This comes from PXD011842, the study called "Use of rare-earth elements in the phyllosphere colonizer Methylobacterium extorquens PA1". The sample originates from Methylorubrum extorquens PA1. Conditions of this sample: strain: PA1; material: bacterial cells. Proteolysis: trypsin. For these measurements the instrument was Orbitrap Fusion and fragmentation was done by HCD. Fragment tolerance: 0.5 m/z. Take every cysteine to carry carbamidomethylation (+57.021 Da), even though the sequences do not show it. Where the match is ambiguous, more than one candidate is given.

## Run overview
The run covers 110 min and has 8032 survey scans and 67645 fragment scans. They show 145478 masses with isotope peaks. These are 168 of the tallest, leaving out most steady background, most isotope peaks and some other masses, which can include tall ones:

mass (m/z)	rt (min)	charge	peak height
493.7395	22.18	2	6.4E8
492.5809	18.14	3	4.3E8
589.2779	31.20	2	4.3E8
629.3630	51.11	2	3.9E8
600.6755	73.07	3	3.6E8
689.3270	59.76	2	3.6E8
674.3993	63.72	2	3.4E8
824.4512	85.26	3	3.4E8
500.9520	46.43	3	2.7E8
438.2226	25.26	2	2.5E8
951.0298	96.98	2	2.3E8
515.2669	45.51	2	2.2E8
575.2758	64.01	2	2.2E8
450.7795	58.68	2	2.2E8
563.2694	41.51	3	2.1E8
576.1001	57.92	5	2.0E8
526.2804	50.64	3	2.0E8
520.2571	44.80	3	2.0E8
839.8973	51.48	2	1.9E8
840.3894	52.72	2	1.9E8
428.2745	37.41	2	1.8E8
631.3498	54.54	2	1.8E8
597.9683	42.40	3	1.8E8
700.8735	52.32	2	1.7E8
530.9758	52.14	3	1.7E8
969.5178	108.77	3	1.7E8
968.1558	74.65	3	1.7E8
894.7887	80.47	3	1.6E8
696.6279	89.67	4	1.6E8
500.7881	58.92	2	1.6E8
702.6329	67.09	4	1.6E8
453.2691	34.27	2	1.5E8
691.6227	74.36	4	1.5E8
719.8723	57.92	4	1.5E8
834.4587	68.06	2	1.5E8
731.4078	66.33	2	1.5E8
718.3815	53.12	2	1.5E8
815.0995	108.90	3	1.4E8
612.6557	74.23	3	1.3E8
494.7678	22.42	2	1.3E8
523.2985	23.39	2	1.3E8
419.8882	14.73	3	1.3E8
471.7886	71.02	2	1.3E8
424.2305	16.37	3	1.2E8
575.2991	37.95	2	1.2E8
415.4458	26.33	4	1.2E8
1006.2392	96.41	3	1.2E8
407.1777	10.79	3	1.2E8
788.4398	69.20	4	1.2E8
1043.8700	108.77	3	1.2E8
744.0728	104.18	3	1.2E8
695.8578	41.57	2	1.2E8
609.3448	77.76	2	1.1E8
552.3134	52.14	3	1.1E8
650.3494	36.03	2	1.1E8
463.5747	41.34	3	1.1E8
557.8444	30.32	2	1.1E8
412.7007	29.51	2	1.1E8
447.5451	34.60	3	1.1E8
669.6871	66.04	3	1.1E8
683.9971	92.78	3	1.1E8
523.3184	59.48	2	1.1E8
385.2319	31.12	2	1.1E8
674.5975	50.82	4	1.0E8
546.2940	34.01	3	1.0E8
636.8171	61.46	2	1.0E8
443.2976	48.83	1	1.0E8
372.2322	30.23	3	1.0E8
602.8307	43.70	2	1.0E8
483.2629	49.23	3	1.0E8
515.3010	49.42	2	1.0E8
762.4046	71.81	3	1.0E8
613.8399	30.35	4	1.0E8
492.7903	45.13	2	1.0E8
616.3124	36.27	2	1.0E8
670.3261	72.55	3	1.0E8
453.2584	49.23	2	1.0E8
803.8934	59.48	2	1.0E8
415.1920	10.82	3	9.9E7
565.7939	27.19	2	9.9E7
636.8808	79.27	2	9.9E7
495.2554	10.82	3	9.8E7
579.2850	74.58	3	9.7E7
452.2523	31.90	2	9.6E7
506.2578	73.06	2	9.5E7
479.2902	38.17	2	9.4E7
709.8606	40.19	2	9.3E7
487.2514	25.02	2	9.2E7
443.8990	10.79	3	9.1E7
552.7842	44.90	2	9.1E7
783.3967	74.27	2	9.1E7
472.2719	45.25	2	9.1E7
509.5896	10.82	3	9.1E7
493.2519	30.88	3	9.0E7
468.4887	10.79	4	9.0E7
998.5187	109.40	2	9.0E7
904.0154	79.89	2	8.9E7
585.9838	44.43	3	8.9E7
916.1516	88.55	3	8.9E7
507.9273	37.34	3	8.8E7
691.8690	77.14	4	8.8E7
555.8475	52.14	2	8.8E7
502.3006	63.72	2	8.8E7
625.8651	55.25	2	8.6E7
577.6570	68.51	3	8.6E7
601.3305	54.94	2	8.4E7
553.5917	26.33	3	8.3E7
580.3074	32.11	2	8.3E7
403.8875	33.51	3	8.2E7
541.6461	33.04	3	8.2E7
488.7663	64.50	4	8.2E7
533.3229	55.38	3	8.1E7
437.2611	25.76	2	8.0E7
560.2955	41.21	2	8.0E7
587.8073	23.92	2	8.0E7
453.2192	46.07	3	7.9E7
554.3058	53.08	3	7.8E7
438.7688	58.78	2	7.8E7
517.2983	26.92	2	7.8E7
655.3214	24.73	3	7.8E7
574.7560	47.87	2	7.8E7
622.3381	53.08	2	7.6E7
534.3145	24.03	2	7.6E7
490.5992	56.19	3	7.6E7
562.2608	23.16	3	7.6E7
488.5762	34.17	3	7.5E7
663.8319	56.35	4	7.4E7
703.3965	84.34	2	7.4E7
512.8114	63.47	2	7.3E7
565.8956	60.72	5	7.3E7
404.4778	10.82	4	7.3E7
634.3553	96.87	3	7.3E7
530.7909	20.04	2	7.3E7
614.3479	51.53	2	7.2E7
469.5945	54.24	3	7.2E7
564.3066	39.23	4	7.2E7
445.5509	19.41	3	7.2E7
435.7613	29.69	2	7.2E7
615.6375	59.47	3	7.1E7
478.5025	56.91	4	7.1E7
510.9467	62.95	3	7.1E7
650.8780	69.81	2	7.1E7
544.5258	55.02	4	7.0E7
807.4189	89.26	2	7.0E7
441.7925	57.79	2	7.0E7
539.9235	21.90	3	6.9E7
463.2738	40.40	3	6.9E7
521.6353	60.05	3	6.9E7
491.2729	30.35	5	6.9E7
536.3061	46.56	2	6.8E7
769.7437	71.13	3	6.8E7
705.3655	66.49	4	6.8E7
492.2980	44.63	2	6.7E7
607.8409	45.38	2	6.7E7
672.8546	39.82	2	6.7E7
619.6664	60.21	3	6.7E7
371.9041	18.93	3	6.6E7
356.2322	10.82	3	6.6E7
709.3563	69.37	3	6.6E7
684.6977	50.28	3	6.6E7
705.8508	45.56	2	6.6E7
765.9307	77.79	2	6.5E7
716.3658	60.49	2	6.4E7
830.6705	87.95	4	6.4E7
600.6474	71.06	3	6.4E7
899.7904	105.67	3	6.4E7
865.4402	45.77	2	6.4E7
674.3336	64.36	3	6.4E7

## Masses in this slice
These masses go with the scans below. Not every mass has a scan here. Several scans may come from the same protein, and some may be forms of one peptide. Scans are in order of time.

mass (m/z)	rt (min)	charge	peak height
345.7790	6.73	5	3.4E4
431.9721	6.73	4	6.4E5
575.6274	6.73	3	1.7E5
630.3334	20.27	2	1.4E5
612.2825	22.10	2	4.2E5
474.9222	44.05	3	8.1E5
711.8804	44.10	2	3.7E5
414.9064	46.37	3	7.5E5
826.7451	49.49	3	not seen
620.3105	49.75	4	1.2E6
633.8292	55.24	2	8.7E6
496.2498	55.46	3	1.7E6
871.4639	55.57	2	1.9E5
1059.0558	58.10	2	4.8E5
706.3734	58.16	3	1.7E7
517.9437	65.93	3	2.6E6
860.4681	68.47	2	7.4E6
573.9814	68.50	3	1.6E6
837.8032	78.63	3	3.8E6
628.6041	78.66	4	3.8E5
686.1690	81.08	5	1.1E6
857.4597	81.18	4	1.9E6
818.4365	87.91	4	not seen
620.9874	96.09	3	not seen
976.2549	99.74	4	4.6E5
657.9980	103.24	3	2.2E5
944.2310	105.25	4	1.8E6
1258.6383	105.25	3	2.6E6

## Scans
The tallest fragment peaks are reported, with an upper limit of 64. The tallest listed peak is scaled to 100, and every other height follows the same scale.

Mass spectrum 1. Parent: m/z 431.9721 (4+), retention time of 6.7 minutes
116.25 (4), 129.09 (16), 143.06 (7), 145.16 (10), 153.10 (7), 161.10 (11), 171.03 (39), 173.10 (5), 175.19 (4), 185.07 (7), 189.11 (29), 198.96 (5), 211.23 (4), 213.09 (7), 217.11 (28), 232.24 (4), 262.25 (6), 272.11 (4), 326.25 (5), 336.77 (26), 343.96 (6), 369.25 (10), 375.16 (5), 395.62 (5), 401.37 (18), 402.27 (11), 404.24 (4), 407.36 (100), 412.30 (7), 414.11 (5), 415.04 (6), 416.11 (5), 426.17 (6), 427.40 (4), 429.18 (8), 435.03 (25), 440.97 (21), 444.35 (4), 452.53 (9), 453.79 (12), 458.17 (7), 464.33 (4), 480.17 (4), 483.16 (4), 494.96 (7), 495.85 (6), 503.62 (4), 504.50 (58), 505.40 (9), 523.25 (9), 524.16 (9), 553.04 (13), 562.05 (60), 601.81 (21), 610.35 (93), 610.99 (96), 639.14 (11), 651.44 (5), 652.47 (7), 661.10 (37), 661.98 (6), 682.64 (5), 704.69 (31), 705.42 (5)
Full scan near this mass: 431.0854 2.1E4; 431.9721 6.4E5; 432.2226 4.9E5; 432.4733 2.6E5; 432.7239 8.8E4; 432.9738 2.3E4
Likeliest peptide: TDTSTPDTVRKPGHGR
Reliability: 0.99
From: cysteine synthase (BK022_11395, A0A1S1P688, Methylorubrum extorquens)
Peak assignments:
mz,ion
175.19,y1+ +R
232.24,y2+ +G
369.25,y3+ +H
426.17,y4+ +G
523.25,y5+ +P
651.44,y6+ +K
453.79,y8++ +VR
504.50,y9++ +T
336.77,y9+++
562.05,y10++ +D
610.35,y11++ +P
407.36,y11+++
661.10,y12++ +T
440.97,y12+++
704.69,y13++ +S
217.11,b2+ +TD
553.04,y10-H2O++
189.11,a2+
401.37,b8-H2O++ or y11-H2O+++

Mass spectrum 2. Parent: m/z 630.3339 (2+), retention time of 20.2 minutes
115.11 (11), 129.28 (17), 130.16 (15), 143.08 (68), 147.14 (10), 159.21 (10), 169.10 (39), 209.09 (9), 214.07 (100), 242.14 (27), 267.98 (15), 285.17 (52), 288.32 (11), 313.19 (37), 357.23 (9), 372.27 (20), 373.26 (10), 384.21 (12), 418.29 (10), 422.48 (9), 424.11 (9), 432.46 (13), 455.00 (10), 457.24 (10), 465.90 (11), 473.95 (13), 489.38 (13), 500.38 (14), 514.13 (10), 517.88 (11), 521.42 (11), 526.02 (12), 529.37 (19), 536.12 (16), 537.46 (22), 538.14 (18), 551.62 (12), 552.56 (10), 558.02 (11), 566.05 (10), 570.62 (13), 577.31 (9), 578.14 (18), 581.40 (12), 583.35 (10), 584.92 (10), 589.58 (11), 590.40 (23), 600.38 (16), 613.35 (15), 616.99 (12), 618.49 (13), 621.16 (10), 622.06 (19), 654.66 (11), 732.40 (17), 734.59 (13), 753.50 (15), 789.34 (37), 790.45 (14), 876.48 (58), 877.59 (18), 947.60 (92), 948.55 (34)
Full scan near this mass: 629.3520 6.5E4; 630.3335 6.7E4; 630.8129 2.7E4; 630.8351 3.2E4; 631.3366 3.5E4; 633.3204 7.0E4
Likeliest peptide: AAAVASGNEGTIAK
Reliability: 0.99
From: HlyD family efflux transporter periplasmic adaptor subunit (KEC54_06470, A0AAX3WI15, Methylorubrum extorquens)
Peak assignments:
mz,ion
147.14,y1+ +K
489.38,y5+
618.49,y6+ +E
732.40,y7+ +N
789.34,y8+ +G
876.48,y9+ +S
947.60,y10+ +A
143.08,b2+ +AA
214.07,b3+ +A
313.19,b4+ +V
384.21,b5+ +A
600.38,y6-H2O+
115.11,a2+
285.17,a4+
790.45,y8+ iso1
877.59,y9+ iso1
948.55,y10+ iso1

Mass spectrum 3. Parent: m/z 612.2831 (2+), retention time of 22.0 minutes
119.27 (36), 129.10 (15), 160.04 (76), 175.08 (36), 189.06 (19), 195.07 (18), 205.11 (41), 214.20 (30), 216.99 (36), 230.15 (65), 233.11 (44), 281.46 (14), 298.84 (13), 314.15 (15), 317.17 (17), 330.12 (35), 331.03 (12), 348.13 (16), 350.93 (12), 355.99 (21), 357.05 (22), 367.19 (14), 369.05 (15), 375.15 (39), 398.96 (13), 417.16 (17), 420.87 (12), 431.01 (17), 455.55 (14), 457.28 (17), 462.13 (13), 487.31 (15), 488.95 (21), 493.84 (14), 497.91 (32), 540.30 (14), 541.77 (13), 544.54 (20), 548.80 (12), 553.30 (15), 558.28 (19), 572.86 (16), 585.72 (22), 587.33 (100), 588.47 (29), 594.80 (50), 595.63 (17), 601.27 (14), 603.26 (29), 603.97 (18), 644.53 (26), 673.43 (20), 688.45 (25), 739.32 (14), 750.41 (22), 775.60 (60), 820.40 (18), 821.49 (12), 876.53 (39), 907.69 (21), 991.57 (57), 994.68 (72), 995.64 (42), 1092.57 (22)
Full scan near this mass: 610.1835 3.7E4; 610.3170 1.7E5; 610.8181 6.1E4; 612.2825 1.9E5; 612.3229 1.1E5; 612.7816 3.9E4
Likeliest peptide: MTDTSTPDTVR
Reliability: 0.99
From: cysteine synthase (BK022_11395, A0A1S1P688, Methylorubrum extorquens)
Peak assignments:
mz,ion
175.08,y1+ +R
375.15,y3+ +TV
587.33,y5+ +PD
688.45,y6+ +T
775.60,y7+ +S
876.53,y8+ +T
991.57,y9+ +D
1092.57,y10+ +T
233.11,b2+ +MT
348.13,b3+ +D
330.12,b3-H2O+
205.11,a2+
603.26,prec-H2O++
588.47,y5+ iso1

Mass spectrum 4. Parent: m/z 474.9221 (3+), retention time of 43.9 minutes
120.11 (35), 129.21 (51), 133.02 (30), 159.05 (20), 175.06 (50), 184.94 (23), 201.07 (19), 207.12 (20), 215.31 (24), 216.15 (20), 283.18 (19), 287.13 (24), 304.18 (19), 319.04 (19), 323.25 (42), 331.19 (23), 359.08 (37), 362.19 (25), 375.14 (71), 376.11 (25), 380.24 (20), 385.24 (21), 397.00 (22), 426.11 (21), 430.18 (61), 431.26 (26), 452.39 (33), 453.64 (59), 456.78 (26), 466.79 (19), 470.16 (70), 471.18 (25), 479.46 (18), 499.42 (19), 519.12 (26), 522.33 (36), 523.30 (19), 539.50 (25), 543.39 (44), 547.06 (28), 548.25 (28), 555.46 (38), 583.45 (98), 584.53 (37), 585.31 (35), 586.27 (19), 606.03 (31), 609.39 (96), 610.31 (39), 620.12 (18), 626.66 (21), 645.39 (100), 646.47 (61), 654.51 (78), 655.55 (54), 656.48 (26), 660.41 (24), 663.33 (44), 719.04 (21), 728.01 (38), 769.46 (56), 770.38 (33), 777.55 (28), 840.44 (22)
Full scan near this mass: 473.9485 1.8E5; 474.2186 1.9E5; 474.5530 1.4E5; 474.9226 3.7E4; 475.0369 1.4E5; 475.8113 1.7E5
Likeliest peptide: RIVTIACSFAER
Reliability: 0.99
From: cysteine synthase (BK022_11395, A0A1S1P688, Methylorubrum extorquens)
Peak assignments:
mz,ion
175.06,y1+ +R
304.18,y2+ +E
375.14,y3+ +A
522.33,y4+ +F
609.39,y5+ +S
769.46,y6+ +C
385.24,y6++
840.44,y7+ +A
583.45,b5+
654.51,b6+ +A
287.13,y2-NH3+
129.21,a1+
120.11,imm. F
376.11,y3+ iso1
584.53,b5+ iso1
610.31,y5+ iso1
770.38,y6+ iso1

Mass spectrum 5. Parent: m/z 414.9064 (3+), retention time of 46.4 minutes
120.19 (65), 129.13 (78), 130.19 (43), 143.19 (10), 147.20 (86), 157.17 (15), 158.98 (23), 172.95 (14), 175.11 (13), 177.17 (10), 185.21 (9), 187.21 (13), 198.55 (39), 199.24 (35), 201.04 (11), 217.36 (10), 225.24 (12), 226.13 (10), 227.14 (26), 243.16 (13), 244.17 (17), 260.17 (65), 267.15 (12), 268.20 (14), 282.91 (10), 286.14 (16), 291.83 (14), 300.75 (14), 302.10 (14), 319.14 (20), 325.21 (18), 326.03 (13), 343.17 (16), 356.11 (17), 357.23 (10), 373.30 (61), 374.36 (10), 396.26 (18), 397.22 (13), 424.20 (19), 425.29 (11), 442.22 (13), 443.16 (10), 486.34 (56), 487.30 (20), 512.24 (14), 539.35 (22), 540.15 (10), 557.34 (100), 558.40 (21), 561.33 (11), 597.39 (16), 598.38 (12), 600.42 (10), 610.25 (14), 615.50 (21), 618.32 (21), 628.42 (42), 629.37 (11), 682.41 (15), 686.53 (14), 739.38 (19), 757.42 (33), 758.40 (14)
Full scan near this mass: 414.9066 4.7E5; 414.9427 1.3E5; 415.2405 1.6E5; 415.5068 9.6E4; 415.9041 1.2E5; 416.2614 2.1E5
Likeliest peptide: ERGVDAEILLK
Reliability: 0.99
From: cysteine synthase (BK022_11395, A0A1S1P688, Methylorubrum extorquens)
Peak assignments:
mz,ion
147.20,y1+ +K
260.17,y2+ +L
373.30,y3+ +L
486.34,y4+ +I
615.50,y5+ +E
686.53,y6+ +A
286.14,b2+ +ER
343.17,b3+ +G
442.22,b4+ +V
628.42,b6+ +DA
757.42,b7+ +E
129.13,y1-H2O+
268.20,b2-H2O+
325.21,b3-H2O+
539.35,b5-H2O+
739.38,b7-H2O+
557.34,b5+ or y10++
374.36,y3+ iso1
487.30,y4+ iso1
540.15,b5-H2O+ iso1
629.37,b6+ iso1
758.40,b7+ iso1

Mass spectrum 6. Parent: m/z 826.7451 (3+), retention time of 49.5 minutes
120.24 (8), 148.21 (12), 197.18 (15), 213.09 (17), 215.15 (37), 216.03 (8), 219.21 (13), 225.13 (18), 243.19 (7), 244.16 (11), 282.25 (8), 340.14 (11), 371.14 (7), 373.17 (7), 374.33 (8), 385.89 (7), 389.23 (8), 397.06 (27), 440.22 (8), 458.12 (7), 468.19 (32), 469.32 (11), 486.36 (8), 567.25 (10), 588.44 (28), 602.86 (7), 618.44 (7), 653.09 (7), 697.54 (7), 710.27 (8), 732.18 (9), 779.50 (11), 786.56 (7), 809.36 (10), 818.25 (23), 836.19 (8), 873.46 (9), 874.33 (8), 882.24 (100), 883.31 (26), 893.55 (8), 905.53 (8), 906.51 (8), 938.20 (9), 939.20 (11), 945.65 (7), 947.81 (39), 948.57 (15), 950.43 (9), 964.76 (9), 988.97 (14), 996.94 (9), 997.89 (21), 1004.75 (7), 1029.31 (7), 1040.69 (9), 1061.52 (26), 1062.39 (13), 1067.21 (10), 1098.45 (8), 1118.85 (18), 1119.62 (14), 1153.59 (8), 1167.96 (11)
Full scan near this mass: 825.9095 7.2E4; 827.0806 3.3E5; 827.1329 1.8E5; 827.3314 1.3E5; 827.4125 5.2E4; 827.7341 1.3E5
Likeliest peptide: EIDGAVMPQQFSNPANPEIHRK
Reliability: 0.90
From: cysteine synthase (BK022_11395, A0A1S1P688, Methylorubrum extorquens)
Peak assignments:
mz,ion
440.22,y3+ +HRK
779.50,y6+ +PEI
893.55,y7+ +N
964.76,y8+ +A
1061.52,y9+ +P
882.24,y15++
947.81,y16++ +M
996.94,y17++ +V
1118.85,y20++ +DGA
243.19,b2+ +EI
486.36,b5+ +DGA
225.13,b2-H2O+
340.14,b3-H2O+
468.19,b5-H2O+
567.25,b6-H2O+
215.15,a2+
588.44,y10++ or y15+++
120.24,imm. F
469.32,b5-H2O+ iso1
1062.39,y9+ iso1

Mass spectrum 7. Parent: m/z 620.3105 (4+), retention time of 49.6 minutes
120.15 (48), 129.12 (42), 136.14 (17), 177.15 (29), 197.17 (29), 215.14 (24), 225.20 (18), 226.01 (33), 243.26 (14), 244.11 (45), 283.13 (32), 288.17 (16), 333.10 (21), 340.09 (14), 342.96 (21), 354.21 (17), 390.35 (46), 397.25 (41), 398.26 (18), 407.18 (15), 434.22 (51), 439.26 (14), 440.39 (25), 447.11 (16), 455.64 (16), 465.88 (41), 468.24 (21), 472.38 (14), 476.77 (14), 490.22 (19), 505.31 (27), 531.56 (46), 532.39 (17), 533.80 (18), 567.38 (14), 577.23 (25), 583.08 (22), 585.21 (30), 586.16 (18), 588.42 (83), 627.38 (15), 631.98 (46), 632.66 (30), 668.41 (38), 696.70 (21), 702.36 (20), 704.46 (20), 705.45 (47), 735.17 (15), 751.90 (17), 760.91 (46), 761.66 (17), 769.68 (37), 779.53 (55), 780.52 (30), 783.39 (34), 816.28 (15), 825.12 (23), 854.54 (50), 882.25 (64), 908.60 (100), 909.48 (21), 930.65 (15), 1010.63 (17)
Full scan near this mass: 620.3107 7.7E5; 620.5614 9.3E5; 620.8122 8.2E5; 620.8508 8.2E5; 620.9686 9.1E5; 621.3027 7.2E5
The same neutral mass as scan 6, in a different charge state and at about the same time. Shared peaks include scan 6's b2+, y3+, y6+ and y15++.
Likeliest peptide: EIDGAVMPQQFSNPANPEIHRK
Reliability: 0.99
From: cysteine synthase (BK022_11395, A0A1S1P688, Methylorubrum extorquens)
Peak assignments:
mz,ion
440.39,y3+ +HRK
779.53,y6+ +PEI
390.35,y6++
531.56,y9++ +PAN
631.98,y11++ +SN
705.45,y12++ +F
769.68,y13++ +Q
882.25,y15++ +PQ
243.26,b2+ +EI
585.21,b6+
129.12,y1-H2O+
225.20,b2-H2O+
340.09,b3-H2O+
468.24,b5-H2O+
215.14,a2+
588.42,y15+++ or y10++
120.15,imm. F
780.52,y6+ iso1

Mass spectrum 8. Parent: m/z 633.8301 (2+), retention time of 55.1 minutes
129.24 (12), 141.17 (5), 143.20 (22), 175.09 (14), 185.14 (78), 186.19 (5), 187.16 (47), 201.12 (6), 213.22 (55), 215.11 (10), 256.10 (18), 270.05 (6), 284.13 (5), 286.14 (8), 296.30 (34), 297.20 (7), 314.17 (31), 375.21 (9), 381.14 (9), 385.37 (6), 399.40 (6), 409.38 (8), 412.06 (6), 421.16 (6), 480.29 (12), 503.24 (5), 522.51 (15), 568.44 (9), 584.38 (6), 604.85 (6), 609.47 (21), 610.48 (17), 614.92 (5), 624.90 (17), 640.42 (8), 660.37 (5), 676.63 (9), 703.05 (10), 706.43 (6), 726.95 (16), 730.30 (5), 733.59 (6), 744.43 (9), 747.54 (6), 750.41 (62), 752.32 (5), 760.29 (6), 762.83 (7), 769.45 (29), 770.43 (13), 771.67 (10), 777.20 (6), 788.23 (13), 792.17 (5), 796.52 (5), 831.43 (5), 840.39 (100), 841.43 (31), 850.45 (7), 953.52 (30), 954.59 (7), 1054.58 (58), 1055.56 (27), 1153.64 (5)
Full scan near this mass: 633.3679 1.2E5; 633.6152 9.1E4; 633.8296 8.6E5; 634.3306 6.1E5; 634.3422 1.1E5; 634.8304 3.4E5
Compared with scan 4, the neutral mass is about 156.10 Da lighter. Shared peaks include scan 4's y1+, y3+, y4+, y5+, y6+, y6++ and y7+.
Likeliest peptide: IVTIACSFAER
Reliability: 0.99
From: cysteine synthase (BK022_11395, A0A1S1P688, Methylorubrum extorquens)
Peak assignments:
mz,ion
175.09,y1+ +R
375.21,y3+ +AE
522.51,y4+ +F
609.47,y5+ +S
769.45,y6+ +C
385.37,y6++
840.39,y7+ +A
953.52,y8+ +I
1054.58,y9+ +T
1153.64,y10+ +V
213.22,b2+ +IV
314.17,b3+ +T
752.32,y6-NH3+
568.44,y10-H2O++
296.30,b3-H2O+
409.38,b4-H2O+
480.29,b5-H2O+
640.42,b6-H2O+
185.14,a2+
399.40,a4+
286.14,a3+ or y2-H2O+
624.90,prec-H2O++
770.43,y6+ iso1
841.43,y7+ iso1
954.59,y8+ iso1
1055.56,y9+ iso1

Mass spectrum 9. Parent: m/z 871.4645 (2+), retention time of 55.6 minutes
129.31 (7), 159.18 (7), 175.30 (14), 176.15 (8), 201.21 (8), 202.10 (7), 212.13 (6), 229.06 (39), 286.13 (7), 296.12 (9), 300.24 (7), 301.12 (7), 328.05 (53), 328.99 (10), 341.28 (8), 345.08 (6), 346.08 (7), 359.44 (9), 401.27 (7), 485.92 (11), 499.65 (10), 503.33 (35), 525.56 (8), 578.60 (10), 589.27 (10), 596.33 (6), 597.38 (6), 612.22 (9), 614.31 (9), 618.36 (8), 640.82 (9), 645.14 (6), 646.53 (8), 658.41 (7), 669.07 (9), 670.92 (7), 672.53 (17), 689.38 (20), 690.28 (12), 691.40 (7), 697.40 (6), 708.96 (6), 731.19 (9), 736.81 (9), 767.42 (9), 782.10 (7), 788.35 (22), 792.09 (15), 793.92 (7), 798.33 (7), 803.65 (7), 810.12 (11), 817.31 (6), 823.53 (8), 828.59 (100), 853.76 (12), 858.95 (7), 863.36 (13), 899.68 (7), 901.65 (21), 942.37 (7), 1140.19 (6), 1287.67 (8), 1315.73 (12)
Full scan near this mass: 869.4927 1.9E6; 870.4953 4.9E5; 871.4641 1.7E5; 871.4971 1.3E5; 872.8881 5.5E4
Likeliest peptide: NNVVGGSNVIVGNELTR
Reliability: 0.90
From: HlyD family efflux transporter periplasmic adaptor subunit (KEC54_06470, A0AAX3WI15, Methylorubrum extorquens)
Peak assignments:
mz,ion
175.30,y1+ +R
689.38,y6+
788.35,y7+ +V
901.65,y8+ +I
1315.73,y13+
658.41,y13++
229.06,b2+ +NN
328.05,b3+ +V
614.31,y5-H2O+
212.13,b2-NH3+
823.53,b9-H2O+
201.21,a2+
300.24,a3+
863.36,prec-NH3++

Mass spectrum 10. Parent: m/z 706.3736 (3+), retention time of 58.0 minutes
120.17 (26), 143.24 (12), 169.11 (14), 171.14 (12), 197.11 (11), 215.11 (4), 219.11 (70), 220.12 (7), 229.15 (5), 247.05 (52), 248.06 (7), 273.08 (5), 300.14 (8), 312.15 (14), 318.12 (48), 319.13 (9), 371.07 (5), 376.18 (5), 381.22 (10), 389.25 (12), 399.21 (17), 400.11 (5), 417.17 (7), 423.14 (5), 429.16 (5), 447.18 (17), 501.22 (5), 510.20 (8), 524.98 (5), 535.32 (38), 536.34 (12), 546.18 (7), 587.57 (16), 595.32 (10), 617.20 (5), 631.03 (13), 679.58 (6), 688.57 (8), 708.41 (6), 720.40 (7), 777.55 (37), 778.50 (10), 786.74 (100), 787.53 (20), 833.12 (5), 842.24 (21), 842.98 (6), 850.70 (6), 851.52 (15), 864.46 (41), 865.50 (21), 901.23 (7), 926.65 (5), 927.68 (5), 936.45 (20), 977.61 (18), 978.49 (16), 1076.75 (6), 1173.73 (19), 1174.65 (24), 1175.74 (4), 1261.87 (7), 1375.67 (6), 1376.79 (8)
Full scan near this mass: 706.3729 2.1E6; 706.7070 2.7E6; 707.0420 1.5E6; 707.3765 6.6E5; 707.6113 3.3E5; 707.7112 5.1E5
Likeliest peptide: VFAVEPVDSPVISGGQPGPHK
Reliability: 0.99
From: cysteine synthase (BK022_11395, A0A1S1P688, Methylorubrum extorquens)
Peak assignments:
mz,ion
381.22,y3+ +PHK
535.32,y5+ +PG
720.40,y7+ +GQ
777.55,y8+ +G
864.46,y9+ +S
977.61,y10+ +I
1076.75,y11+ +V
1173.73,y12+ +P
587.57,y12++
631.03,y13++ +S
1375.67,y14+ +D
688.57,y14++
786.74,y16++ +PV
524.98,y16+++
936.45,y19++ +AVE
247.05,b2+ +VF
318.12,b3+ +A
417.17,b4+ +V
546.18,b5+ +E
842.24,y17-H2O++
229.15,b2-H2O+
300.14,b3-H2O+
399.21,b4-H2O+
219.11,a2+
389.25,y8++ or a4+
120.17,imm. F
400.11,b4-H2O+ iso1
536.34,y5+ iso1
778.50,y8+ iso1
865.50,y9+ iso1

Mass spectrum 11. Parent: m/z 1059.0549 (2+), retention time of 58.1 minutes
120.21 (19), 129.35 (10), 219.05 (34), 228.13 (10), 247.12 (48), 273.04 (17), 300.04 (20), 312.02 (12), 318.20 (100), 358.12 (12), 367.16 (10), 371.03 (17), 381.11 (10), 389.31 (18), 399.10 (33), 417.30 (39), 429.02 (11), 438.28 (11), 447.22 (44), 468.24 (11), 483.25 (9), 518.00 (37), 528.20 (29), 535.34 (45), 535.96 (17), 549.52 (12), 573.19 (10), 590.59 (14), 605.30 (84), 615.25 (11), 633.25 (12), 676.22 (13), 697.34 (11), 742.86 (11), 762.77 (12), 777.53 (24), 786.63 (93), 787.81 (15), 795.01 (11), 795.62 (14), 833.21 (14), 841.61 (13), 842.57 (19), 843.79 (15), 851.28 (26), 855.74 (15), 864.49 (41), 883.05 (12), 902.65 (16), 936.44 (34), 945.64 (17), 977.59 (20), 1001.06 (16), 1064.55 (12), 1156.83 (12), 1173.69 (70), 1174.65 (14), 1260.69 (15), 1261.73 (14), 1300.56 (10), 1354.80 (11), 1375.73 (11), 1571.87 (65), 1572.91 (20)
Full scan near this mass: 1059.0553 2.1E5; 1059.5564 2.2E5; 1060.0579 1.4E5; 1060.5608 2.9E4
Same neutral mass as scan 10, in a different charge state and at about the same time. The peaks in common include scan 10's y5+, y8+, y9+, y10+, y12+, y14+, y16++ and y19++.
Likeliest peptide: VFAVEPVDSPVISGGQPGPHK
Reliability: 0.99
From: cysteine synthase (BK022_11395, A0A1S1P688, Methylorubrum extorquens)
Peak assignments:
mz,ion
438.28,y4+
535.34,y5+ +P
777.53,y8+ +GGQ
864.49,y9+ +S
977.59,y10+ +I
1173.69,y12+ +PV
1260.69,y13+ +S
1375.73,y14+ +D
1571.87,y16+ +PV
786.63,y16++
936.44,y19++ +AVE
247.12,b2+ +VF
318.20,b3+ +A
417.30,b4+ +V
219.05,a2+
389.31,a4+
120.21,imm. F
1174.65,y12+ iso1
1261.73,y13+ iso1
1572.91,y16+ iso1

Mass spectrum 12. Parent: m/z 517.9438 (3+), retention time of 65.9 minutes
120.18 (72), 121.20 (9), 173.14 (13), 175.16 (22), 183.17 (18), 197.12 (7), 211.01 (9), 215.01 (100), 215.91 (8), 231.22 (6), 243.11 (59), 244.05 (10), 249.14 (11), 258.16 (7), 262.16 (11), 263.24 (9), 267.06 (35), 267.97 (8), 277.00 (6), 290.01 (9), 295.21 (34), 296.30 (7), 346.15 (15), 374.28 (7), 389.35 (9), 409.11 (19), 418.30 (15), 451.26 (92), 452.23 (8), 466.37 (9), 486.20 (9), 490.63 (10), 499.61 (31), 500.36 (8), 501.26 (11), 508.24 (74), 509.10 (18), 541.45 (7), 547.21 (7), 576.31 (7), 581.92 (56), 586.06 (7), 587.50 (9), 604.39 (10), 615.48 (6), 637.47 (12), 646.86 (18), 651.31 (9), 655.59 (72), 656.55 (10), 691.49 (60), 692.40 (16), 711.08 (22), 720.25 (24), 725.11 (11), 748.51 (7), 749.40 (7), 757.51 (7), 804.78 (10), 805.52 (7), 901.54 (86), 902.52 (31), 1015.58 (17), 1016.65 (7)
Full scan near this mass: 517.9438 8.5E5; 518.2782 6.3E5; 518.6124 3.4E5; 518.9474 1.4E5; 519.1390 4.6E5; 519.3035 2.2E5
Likeliest peptide: LEFFNPISSVKDR
Reliability: 0.99
From: cysteine synthase (BK022_11395, A0A1S1P688, Methylorubrum extorquens)
Peak assignments:
mz,ion
175.16,y1+ +R
418.30,y3+ +KD
604.39,y5+ +SV
691.49,y6+ +S
346.15,y6++
231.22,y6+++
901.54,y8+ +PI
451.26,y8++
1015.58,y9+ +N
508.24,y9++
581.92,y10++ +F
655.59,y11++ +F
720.25,y12++ +E
243.11,b2+ +LE
651.31,b5+ +FFN
748.51,b6+ +P
711.08,y12-H2O++
120.18,imm. F
692.40,y6+ iso1
902.52,y8+ iso1
1016.65,y9+ iso1

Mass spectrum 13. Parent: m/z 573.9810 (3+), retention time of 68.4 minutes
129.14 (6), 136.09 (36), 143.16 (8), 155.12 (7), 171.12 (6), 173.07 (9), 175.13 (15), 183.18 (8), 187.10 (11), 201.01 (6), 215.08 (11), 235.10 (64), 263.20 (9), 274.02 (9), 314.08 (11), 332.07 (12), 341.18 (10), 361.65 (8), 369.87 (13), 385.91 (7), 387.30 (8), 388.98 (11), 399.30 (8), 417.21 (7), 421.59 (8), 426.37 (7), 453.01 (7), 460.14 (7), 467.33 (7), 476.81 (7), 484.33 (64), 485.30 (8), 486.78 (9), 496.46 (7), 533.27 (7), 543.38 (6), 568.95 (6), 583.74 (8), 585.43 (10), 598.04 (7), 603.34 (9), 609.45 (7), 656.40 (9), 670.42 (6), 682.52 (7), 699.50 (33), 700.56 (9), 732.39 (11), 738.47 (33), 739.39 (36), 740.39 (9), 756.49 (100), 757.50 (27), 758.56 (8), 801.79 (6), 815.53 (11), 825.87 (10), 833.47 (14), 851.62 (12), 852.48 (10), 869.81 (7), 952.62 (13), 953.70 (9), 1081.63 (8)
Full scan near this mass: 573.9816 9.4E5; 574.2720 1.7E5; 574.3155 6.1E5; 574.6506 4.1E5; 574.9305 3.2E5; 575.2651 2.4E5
Likeliest peptide: VYGSITETIGNTPLVR
Reliability: 0.99
From: cysteine synthase (BK022_11395, A0A1S1P688, Methylorubrum extorquens)
Peak assignments:
mz,ion
175.13,y1+ +R
387.30,y3+ +LV
484.33,y4+ +P
585.43,y5+ +T
699.50,y6+ +N
756.49,y7+ +G
263.20,b2+ +VY
467.33,y4-NH3+
682.52,y6-NH3+
738.47,y7-H2O+
952.62,y9-H2O+
476.81,y9-H2O++
1081.63,y10-H2O+
603.34,b6-H2O+
732.39,b7-H2O+
833.47,b8-H2O+
417.21,b8-H2O++
235.10,a2+
136.09,imm. Y
485.30,y4+ iso1
700.56,y6+ iso1
757.50,y7+ iso1
953.70,y9-H2O+ iso1

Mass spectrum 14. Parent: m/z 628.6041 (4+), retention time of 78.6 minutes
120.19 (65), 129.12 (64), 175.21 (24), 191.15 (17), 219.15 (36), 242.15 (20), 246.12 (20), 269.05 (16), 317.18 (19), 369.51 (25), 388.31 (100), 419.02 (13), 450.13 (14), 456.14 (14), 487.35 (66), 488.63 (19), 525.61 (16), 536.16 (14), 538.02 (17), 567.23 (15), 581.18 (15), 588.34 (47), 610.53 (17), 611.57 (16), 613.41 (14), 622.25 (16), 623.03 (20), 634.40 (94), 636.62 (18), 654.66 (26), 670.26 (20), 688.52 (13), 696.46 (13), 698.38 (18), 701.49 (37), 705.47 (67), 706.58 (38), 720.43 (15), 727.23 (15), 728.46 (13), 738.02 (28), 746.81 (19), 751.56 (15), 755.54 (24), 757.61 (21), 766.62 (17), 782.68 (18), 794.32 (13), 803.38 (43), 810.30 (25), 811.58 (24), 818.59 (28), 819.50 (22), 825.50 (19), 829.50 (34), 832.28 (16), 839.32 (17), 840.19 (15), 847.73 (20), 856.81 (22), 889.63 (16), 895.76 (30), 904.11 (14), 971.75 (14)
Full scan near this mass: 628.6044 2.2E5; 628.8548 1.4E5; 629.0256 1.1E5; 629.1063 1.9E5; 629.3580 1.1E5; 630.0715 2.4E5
Likeliest peptide: LKPGGTLVEPTSGNTGIALAFVAAAR
Reliability: 0.99
From: cysteine synthase (BK022_11395, A0A1S1P688, Methylorubrum extorquens)
Peak assignments:
mz,ion
175.21,y1+ +R
246.12,y2+ +A
317.18,y3+ +A
388.31,y4+ +A
487.35,y5+ +V
634.40,y6+ +F
705.47,y7+ +A
818.59,y8+ +L
889.63,y9+ +A
242.15,b2+ +LK
766.62,b8+
727.23,b15++
755.54,b16++ +G
847.73,b18++ +IA
904.11,b19++ +L
610.53,b13-H2O++
120.19,imm. F
706.58,y7+ iso1

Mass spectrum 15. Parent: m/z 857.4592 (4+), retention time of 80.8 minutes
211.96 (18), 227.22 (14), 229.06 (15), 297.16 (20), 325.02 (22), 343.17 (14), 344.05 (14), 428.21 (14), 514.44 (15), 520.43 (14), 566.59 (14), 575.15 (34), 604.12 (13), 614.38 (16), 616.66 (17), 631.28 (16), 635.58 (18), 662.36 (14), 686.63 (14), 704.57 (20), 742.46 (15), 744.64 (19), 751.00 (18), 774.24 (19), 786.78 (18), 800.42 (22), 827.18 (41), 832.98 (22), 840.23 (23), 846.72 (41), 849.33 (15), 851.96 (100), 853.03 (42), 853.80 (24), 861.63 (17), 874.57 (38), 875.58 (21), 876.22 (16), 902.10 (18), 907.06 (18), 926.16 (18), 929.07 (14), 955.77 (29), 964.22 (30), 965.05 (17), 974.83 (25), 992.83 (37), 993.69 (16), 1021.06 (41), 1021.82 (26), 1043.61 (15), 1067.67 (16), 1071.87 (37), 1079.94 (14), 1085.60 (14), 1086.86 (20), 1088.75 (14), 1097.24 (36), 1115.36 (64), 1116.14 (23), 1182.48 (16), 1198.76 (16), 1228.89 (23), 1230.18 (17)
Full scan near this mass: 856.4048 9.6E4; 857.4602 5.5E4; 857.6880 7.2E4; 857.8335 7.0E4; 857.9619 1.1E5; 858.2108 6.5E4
Likeliest peptide: DLAKFEGIPGGISTGGNVAAALELAGRPEFQGKR
Reliability: 0.99
From: cysteine synthase (BK022_11395, A0A1S1P688, Methylorubrum extorquens)
Peak assignments:
mz,ion
635.58,y5+
861.63,y7+ +PE
786.78,y14++
907.06,y17++ +VAA
992.83,y19++ +GN
662.36,y19+++
1071.87,y21++ +TG
1115.36,y22++ +S
1228.89,y25++ +GGI
851.96,y26+++ +P
1043.61,y31+++
229.06,b2+ +DL
428.21,b4+ +AK
575.15,b5+ +F
704.57,b6+ +E
874.57,b8+ +GI
1085.60,b11+ +PGG
1198.76,b12+ +I
1067.67,b11-H2O+
751.00,b16++ or y13++
964.22,y18++ or b21++
875.58,b8+ iso1

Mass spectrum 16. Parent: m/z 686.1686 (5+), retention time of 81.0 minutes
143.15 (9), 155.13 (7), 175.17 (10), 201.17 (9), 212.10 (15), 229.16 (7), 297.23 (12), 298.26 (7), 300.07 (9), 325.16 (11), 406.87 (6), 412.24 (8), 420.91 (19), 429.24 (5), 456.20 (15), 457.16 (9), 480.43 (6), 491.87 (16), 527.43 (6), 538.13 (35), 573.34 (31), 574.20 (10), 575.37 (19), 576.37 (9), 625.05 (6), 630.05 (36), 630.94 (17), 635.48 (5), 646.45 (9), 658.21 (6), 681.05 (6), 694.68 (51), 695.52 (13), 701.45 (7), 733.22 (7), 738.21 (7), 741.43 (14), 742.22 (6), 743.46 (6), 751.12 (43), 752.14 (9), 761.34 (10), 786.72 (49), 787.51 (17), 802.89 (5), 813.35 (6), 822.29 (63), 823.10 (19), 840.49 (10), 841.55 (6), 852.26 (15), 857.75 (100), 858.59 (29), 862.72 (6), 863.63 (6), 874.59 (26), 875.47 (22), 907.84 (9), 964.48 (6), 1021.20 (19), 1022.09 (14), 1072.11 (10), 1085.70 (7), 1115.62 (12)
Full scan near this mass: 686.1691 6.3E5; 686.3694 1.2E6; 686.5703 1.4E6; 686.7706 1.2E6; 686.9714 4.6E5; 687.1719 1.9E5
Same neutral mass as scan 15, at another charge and at about the same time. The peaks in common include scan 15's b2+, b5+, b8+, b11+, y5+ and y14++.
Likeliest peptide: DLAKFEGIPGGISTGGNVAAALELAGRPEFQGKR
Reliability: 0.99
From: cysteine synthase (BK022_11395, A0A1S1P688, Methylorubrum extorquens)
Peak assignments:
mz,ion
175.17,y1+ +R
635.48,y5+
538.13,y9++
573.34,y10++ +A
630.05,y11++ +L
694.68,y12++ +E
786.72,y14++ +AL
822.29,y15++ +A
1021.20,y20++
229.16,b2+ +DL
300.07,b3+ +A
575.37,b5+ +KF
761.34,b7+ +EG
874.59,b8+ +I
1085.70,b11+ +PGG
201.17,a2+
751.12,b16++ or y13++
857.75,b18++ or y16++
576.37,b5+ iso1

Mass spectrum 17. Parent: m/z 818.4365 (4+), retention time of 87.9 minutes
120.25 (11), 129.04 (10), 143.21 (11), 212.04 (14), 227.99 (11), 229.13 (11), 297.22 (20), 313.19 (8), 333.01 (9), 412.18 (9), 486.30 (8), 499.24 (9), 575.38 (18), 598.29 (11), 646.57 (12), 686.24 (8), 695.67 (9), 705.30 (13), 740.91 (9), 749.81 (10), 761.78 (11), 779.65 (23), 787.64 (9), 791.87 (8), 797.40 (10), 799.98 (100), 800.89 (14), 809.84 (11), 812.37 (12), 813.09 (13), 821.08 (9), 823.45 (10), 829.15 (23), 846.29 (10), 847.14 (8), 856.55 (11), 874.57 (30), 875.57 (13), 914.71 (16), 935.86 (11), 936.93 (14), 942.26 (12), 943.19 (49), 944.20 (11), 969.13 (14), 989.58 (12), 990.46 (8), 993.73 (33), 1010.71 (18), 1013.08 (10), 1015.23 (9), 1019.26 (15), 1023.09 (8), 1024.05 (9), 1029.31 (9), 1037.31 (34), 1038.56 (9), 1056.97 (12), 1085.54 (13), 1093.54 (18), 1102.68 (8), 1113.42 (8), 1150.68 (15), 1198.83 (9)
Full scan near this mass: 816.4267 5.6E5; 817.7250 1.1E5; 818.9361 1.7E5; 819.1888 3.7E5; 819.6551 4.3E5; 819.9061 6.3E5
Compared with scan 16, this peptide measures about 156.09 Da lighter. The peaks in common include that scan's b5+ and b8+. Moved by the same mass, divided by the ion's charge: scan 16's y20++ to 943.19 (y19++ here).
Likeliest peptide: DLAKFEGIPGGISTGGNVAAALELAGRPEFQGK
Reliability: 0.99
From: cysteine synthase (BK022_11395, A0A1S1P688, Methylorubrum extorquens)
Peak assignments:
mz,ion
705.30,y6+
989.58,y9+ +AGR
1102.68,y10+ +L
779.65,y15++
829.15,y16++ +V
914.71,y18++ +GN
943.19,y19++ +G
993.73,y20++ +T
1037.31,y21++ +S
1093.54,y22++ +I
1150.68,y24++ +GG
799.98,y25+++ +P
1015.23,y31+++
575.38,b5+
874.57,b8+ +EGI
486.30,b9++ +P
129.04,y1-H2O+
120.25,imm. F
875.57,b8+ iso1
990.46,y9+ iso1

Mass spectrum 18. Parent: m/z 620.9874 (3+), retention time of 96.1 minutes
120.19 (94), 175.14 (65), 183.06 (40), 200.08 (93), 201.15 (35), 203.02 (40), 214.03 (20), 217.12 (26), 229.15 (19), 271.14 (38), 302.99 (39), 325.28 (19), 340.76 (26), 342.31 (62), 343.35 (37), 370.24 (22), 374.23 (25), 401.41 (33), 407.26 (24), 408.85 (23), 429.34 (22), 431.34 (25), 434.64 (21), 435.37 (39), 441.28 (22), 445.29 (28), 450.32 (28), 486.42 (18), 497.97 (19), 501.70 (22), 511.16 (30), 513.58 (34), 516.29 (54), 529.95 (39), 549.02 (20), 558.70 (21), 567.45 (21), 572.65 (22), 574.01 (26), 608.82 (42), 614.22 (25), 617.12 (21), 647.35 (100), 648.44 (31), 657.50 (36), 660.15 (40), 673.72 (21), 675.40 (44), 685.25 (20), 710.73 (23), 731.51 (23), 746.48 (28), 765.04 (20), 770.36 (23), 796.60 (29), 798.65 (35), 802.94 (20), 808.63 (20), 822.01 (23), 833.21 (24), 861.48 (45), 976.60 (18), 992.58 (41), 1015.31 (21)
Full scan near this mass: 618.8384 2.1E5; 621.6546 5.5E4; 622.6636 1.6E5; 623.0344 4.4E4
Likeliest peptide: AQAVAPFLAMDVMAAAGAR
Reliability: 0.99
From: 8-amino-7-oxononanoate synthase (KEC54_20620, A0AAX3WBD7, Methylorubrum extorquens)
Peak assignments:
mz,ion
175.14,y1+ +R
374.23,y4+ +AGA
445.29,y5+ +A
516.29,y6+ +A
647.35,y7+ +M
861.48,y9+ +DV
431.34,y9++
992.58,y10+ +M
710.73,y14++
200.08,b2+ +AQ
271.14,b3+ +A
370.24,b4+ +V
441.28,b5+ +A
685.25,b7+ +PF
435.37,b9++ +LA
808.63,b17++
229.15,y2-NH3+
183.06,b2-NH3+
746.48,y8+ or y15++
120.19,imm. F
648.44,y7+ iso1

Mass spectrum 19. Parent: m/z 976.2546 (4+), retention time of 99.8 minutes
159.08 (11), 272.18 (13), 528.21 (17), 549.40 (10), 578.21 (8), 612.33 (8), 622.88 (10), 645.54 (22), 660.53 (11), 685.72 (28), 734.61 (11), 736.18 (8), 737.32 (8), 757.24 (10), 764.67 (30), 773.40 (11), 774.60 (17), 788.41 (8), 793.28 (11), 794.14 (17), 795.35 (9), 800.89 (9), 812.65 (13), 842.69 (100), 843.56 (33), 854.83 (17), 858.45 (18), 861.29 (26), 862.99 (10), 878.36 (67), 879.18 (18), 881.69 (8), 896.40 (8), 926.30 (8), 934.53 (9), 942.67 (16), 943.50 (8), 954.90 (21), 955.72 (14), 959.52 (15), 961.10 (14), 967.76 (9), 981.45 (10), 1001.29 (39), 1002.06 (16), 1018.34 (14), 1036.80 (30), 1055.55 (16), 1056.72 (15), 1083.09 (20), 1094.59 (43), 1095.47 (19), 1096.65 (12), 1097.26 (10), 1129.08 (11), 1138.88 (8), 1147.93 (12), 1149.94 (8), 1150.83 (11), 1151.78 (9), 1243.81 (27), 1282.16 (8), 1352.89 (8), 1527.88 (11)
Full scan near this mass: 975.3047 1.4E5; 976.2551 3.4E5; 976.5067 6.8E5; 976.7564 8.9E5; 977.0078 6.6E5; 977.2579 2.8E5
Likeliest peptide: KTTAEEIWNDTQGQLDAFVAGVGTGGTVTGVGEVLKPR
Reliability: 0.99
From: cysteine synthase (BK022_11395, A0A1S1P688, Methylorubrum extorquens)
Peak assignments:
mz,ion
272.18,y2+ +PR
612.33,y5+ +VLK
736.18,y15++
1527.88,y16+ +G
764.67,y16++
842.69,y18++ +GV
878.36,y19++ +A
1001.29,y21++ +FV
1036.80,y22++ +A
1094.59,y23++ +D
1150.83,y24++ +L
660.53,b6+
773.40,b7+ +I
959.52,b8+ +W
645.54,b11++ +NDT
858.45,b15++
1138.88,b21++
1055.55,y10+ or b9-H2O+
159.08,imm. W

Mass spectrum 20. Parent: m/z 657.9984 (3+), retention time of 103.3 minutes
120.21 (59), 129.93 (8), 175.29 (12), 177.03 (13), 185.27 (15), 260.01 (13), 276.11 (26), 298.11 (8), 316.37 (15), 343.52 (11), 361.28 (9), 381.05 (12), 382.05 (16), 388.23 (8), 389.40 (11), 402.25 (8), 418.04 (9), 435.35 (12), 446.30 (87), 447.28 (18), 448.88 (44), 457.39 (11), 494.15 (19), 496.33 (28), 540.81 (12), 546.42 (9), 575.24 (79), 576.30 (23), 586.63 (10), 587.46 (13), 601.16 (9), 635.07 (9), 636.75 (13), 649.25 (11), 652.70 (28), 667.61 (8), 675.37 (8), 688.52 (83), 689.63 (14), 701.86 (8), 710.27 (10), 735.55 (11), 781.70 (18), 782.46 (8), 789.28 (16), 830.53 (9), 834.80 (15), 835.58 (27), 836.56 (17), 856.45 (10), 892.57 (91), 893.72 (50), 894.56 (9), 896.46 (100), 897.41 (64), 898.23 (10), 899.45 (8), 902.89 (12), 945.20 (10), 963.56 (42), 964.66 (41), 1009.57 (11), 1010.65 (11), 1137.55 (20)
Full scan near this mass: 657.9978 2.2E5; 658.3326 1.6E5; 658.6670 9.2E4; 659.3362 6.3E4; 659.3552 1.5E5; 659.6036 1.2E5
Likeliest peptide: no reliable match

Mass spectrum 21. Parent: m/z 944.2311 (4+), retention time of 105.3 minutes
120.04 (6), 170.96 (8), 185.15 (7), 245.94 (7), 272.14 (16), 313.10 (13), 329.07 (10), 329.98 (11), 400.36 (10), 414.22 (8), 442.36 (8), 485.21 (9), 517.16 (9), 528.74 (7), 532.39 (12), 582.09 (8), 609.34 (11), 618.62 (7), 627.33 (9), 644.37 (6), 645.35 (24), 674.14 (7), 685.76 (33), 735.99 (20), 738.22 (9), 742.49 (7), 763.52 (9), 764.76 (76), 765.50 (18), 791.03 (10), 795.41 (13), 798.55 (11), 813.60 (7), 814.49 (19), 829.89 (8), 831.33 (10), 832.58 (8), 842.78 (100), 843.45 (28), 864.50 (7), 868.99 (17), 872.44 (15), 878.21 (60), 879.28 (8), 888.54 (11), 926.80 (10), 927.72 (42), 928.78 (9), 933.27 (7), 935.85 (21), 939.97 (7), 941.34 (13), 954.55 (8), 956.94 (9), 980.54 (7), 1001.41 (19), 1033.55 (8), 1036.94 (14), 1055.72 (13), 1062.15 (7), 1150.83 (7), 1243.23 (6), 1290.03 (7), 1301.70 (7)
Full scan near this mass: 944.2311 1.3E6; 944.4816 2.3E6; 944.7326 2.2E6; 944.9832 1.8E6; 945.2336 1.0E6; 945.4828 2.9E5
Relative to scan 19, this peptide measures about 128.09 Da lighter. The peaks in common include that scan's y2+, y15++, y16++, y18++, y19++ and y24++. Shifted by that mass: that scan's b6+ to 532.39 (b5+ here), b7+ to 645.35 (b6+ here), b8+ to 831.33 (b7+ here).
Likeliest peptide: TTAEEIWNDTQGQLDAFVAGVGTGGTVTGVGEVLKPR
Reliability: 0.99
From: cysteine synthase (BK022_11395, A0A1S1P688, Methylorubrum extorquens)
Peak assignments:
mz,ion
272.14,y2+ +PR
400.36,y3+ +K
798.55,y7+
954.55,y9+ +GV
1055.72,y10+ +T
735.99,y15++
764.76,y16++ +G
842.78,y18++ +GV
878.21,y19++ +A
927.72,y20++ +V
1150.83,y24++
1243.23,y26++ +GQ
532.39,b5+
645.35,b6+ +I
831.33,b7+ +W
868.99,y19-H2O++
185.15,b2-H2O+
627.33,b6-H2O+
1301.70,b26-H2O++
685.76,y14++ or y22-H2O+++
1001.41,y21++ or b18-H2O++
1036.94,y22++ or b19-H2O++
939.97,prec-H2O++++
120.04,imm. F

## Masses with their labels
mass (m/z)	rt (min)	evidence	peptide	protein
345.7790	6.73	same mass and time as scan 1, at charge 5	TDTSTPDTVRKPGHGR	cysteine synthase (A0A1S1P688)
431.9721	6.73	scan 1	TDTSTPDTVRKPGHGR	cysteine synthase (A0A1S1P688)
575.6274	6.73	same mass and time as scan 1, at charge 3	TDTSTPDTVRKPGHGR	cysteine synthase (A0A1S1P688)
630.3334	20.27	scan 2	AAAVASGNEGTIAK	HlyD family efflux transporter periplasmic adaptor subunit (A0AAX3WI15)
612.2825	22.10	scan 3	MTDTSTPDTVR	cysteine synthase (A0A1S1P688)
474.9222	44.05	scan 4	RIVTIACSFAER	cysteine synthase (A0A1S1P688)
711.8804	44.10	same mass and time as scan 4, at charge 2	RIVTIACSFAER	cysteine synthase (A0A1S1P688)
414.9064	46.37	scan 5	ERGVDAEILLK	cysteine synthase (A0A1S1P688)
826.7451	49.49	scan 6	EIDGAVMPQQFSNPANPEIHRK	cysteine synthase (A0A1S1P688)
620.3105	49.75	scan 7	EIDGAVMPQQFSNPANPEIHRK	cysteine synthase (A0A1S1P688)
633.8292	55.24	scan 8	IVTIACSFAER	cysteine synthase (A0A1S1P688)
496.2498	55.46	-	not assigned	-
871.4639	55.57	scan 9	NNVVGGSNVIVGNELTR	HlyD family efflux transporter periplasmic adaptor subunit (A0AAX3WI15)
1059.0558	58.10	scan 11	VFAVEPVDSPVISGGQPGPHK	cysteine synthase (A0A1S1P688)
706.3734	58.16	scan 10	VFAVEPVDSPVISGGQPGPHK	cysteine synthase (A0A1S1P688)
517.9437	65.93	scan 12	LEFFNPISSVKDR	cysteine synthase (A0A1S1P688)
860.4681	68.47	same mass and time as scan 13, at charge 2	VYGSITETIGNTPLVR	cysteine synthase (A0A1S1P688)
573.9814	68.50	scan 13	VYGSITETIGNTPLVR	cysteine synthase (A0A1S1P688)
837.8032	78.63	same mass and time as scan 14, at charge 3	LKPGGTLVEPTSGNTGIALAFVAAAR	cysteine synthase (A0A1S1P688)
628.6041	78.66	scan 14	LKPGGTLVEPTSGNTGIALAFVAAAR	cysteine synthase (A0A1S1P688)
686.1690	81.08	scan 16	DLAKFEGIPGGISTGGNVAAALELAGRPEFQGKR	cysteine synthase (A0A1S1P688)
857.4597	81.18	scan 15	DLAKFEGIPGGISTGGNVAAALELAGRPEFQGKR	cysteine synthase (A0A1S1P688)
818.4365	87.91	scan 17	DLAKFEGIPGGISTGGNVAAALELAGRPEFQGK	cysteine synthase (A0A1S1P688)
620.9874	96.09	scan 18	AQAVAPFLAMDVMAAAGAR	8-amino-7-oxononanoate synthase (A0AAX3WBD7)
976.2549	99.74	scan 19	KTTAEEIWNDTQGQLDAFVAGVGTGGTVTGVGEVLKPR	cysteine synthase (A0A1S1P688)
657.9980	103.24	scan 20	not assigned	-
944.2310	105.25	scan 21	TTAEEIWNDTQGQLDAFVAGVGTGGTVTGVGEVLKPR	cysteine synthase (A0A1S1P688)
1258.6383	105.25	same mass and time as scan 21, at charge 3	TTAEEIWNDTQGQLDAFVAGVGTGGTVTGVGEVLKPR	cysteine synthase (A0A1S1P688)

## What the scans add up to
- Scans 1, 3, 4, 5, 6, 7, 8, 10, 11, 12, 13, 14, 15, 16, 17, 19 and 21: 14 peptides of cysteine synthase (BK022_11395, A0A1S1P688, Methylorubrum extorquens). These scans cover residues 1-33, 40-63, 78-103, 152-210, 216-236 and 271-315 of its 326 residues.
- Scans 2 and 9: 2 peptides of HlyD family efflux transporter periplasmic adaptor subunit (KEC54_06470, A0AAX3WI15, Methylorubrum extorquens). These scans cover residues 176-189 and 276-292 of its 411 residues.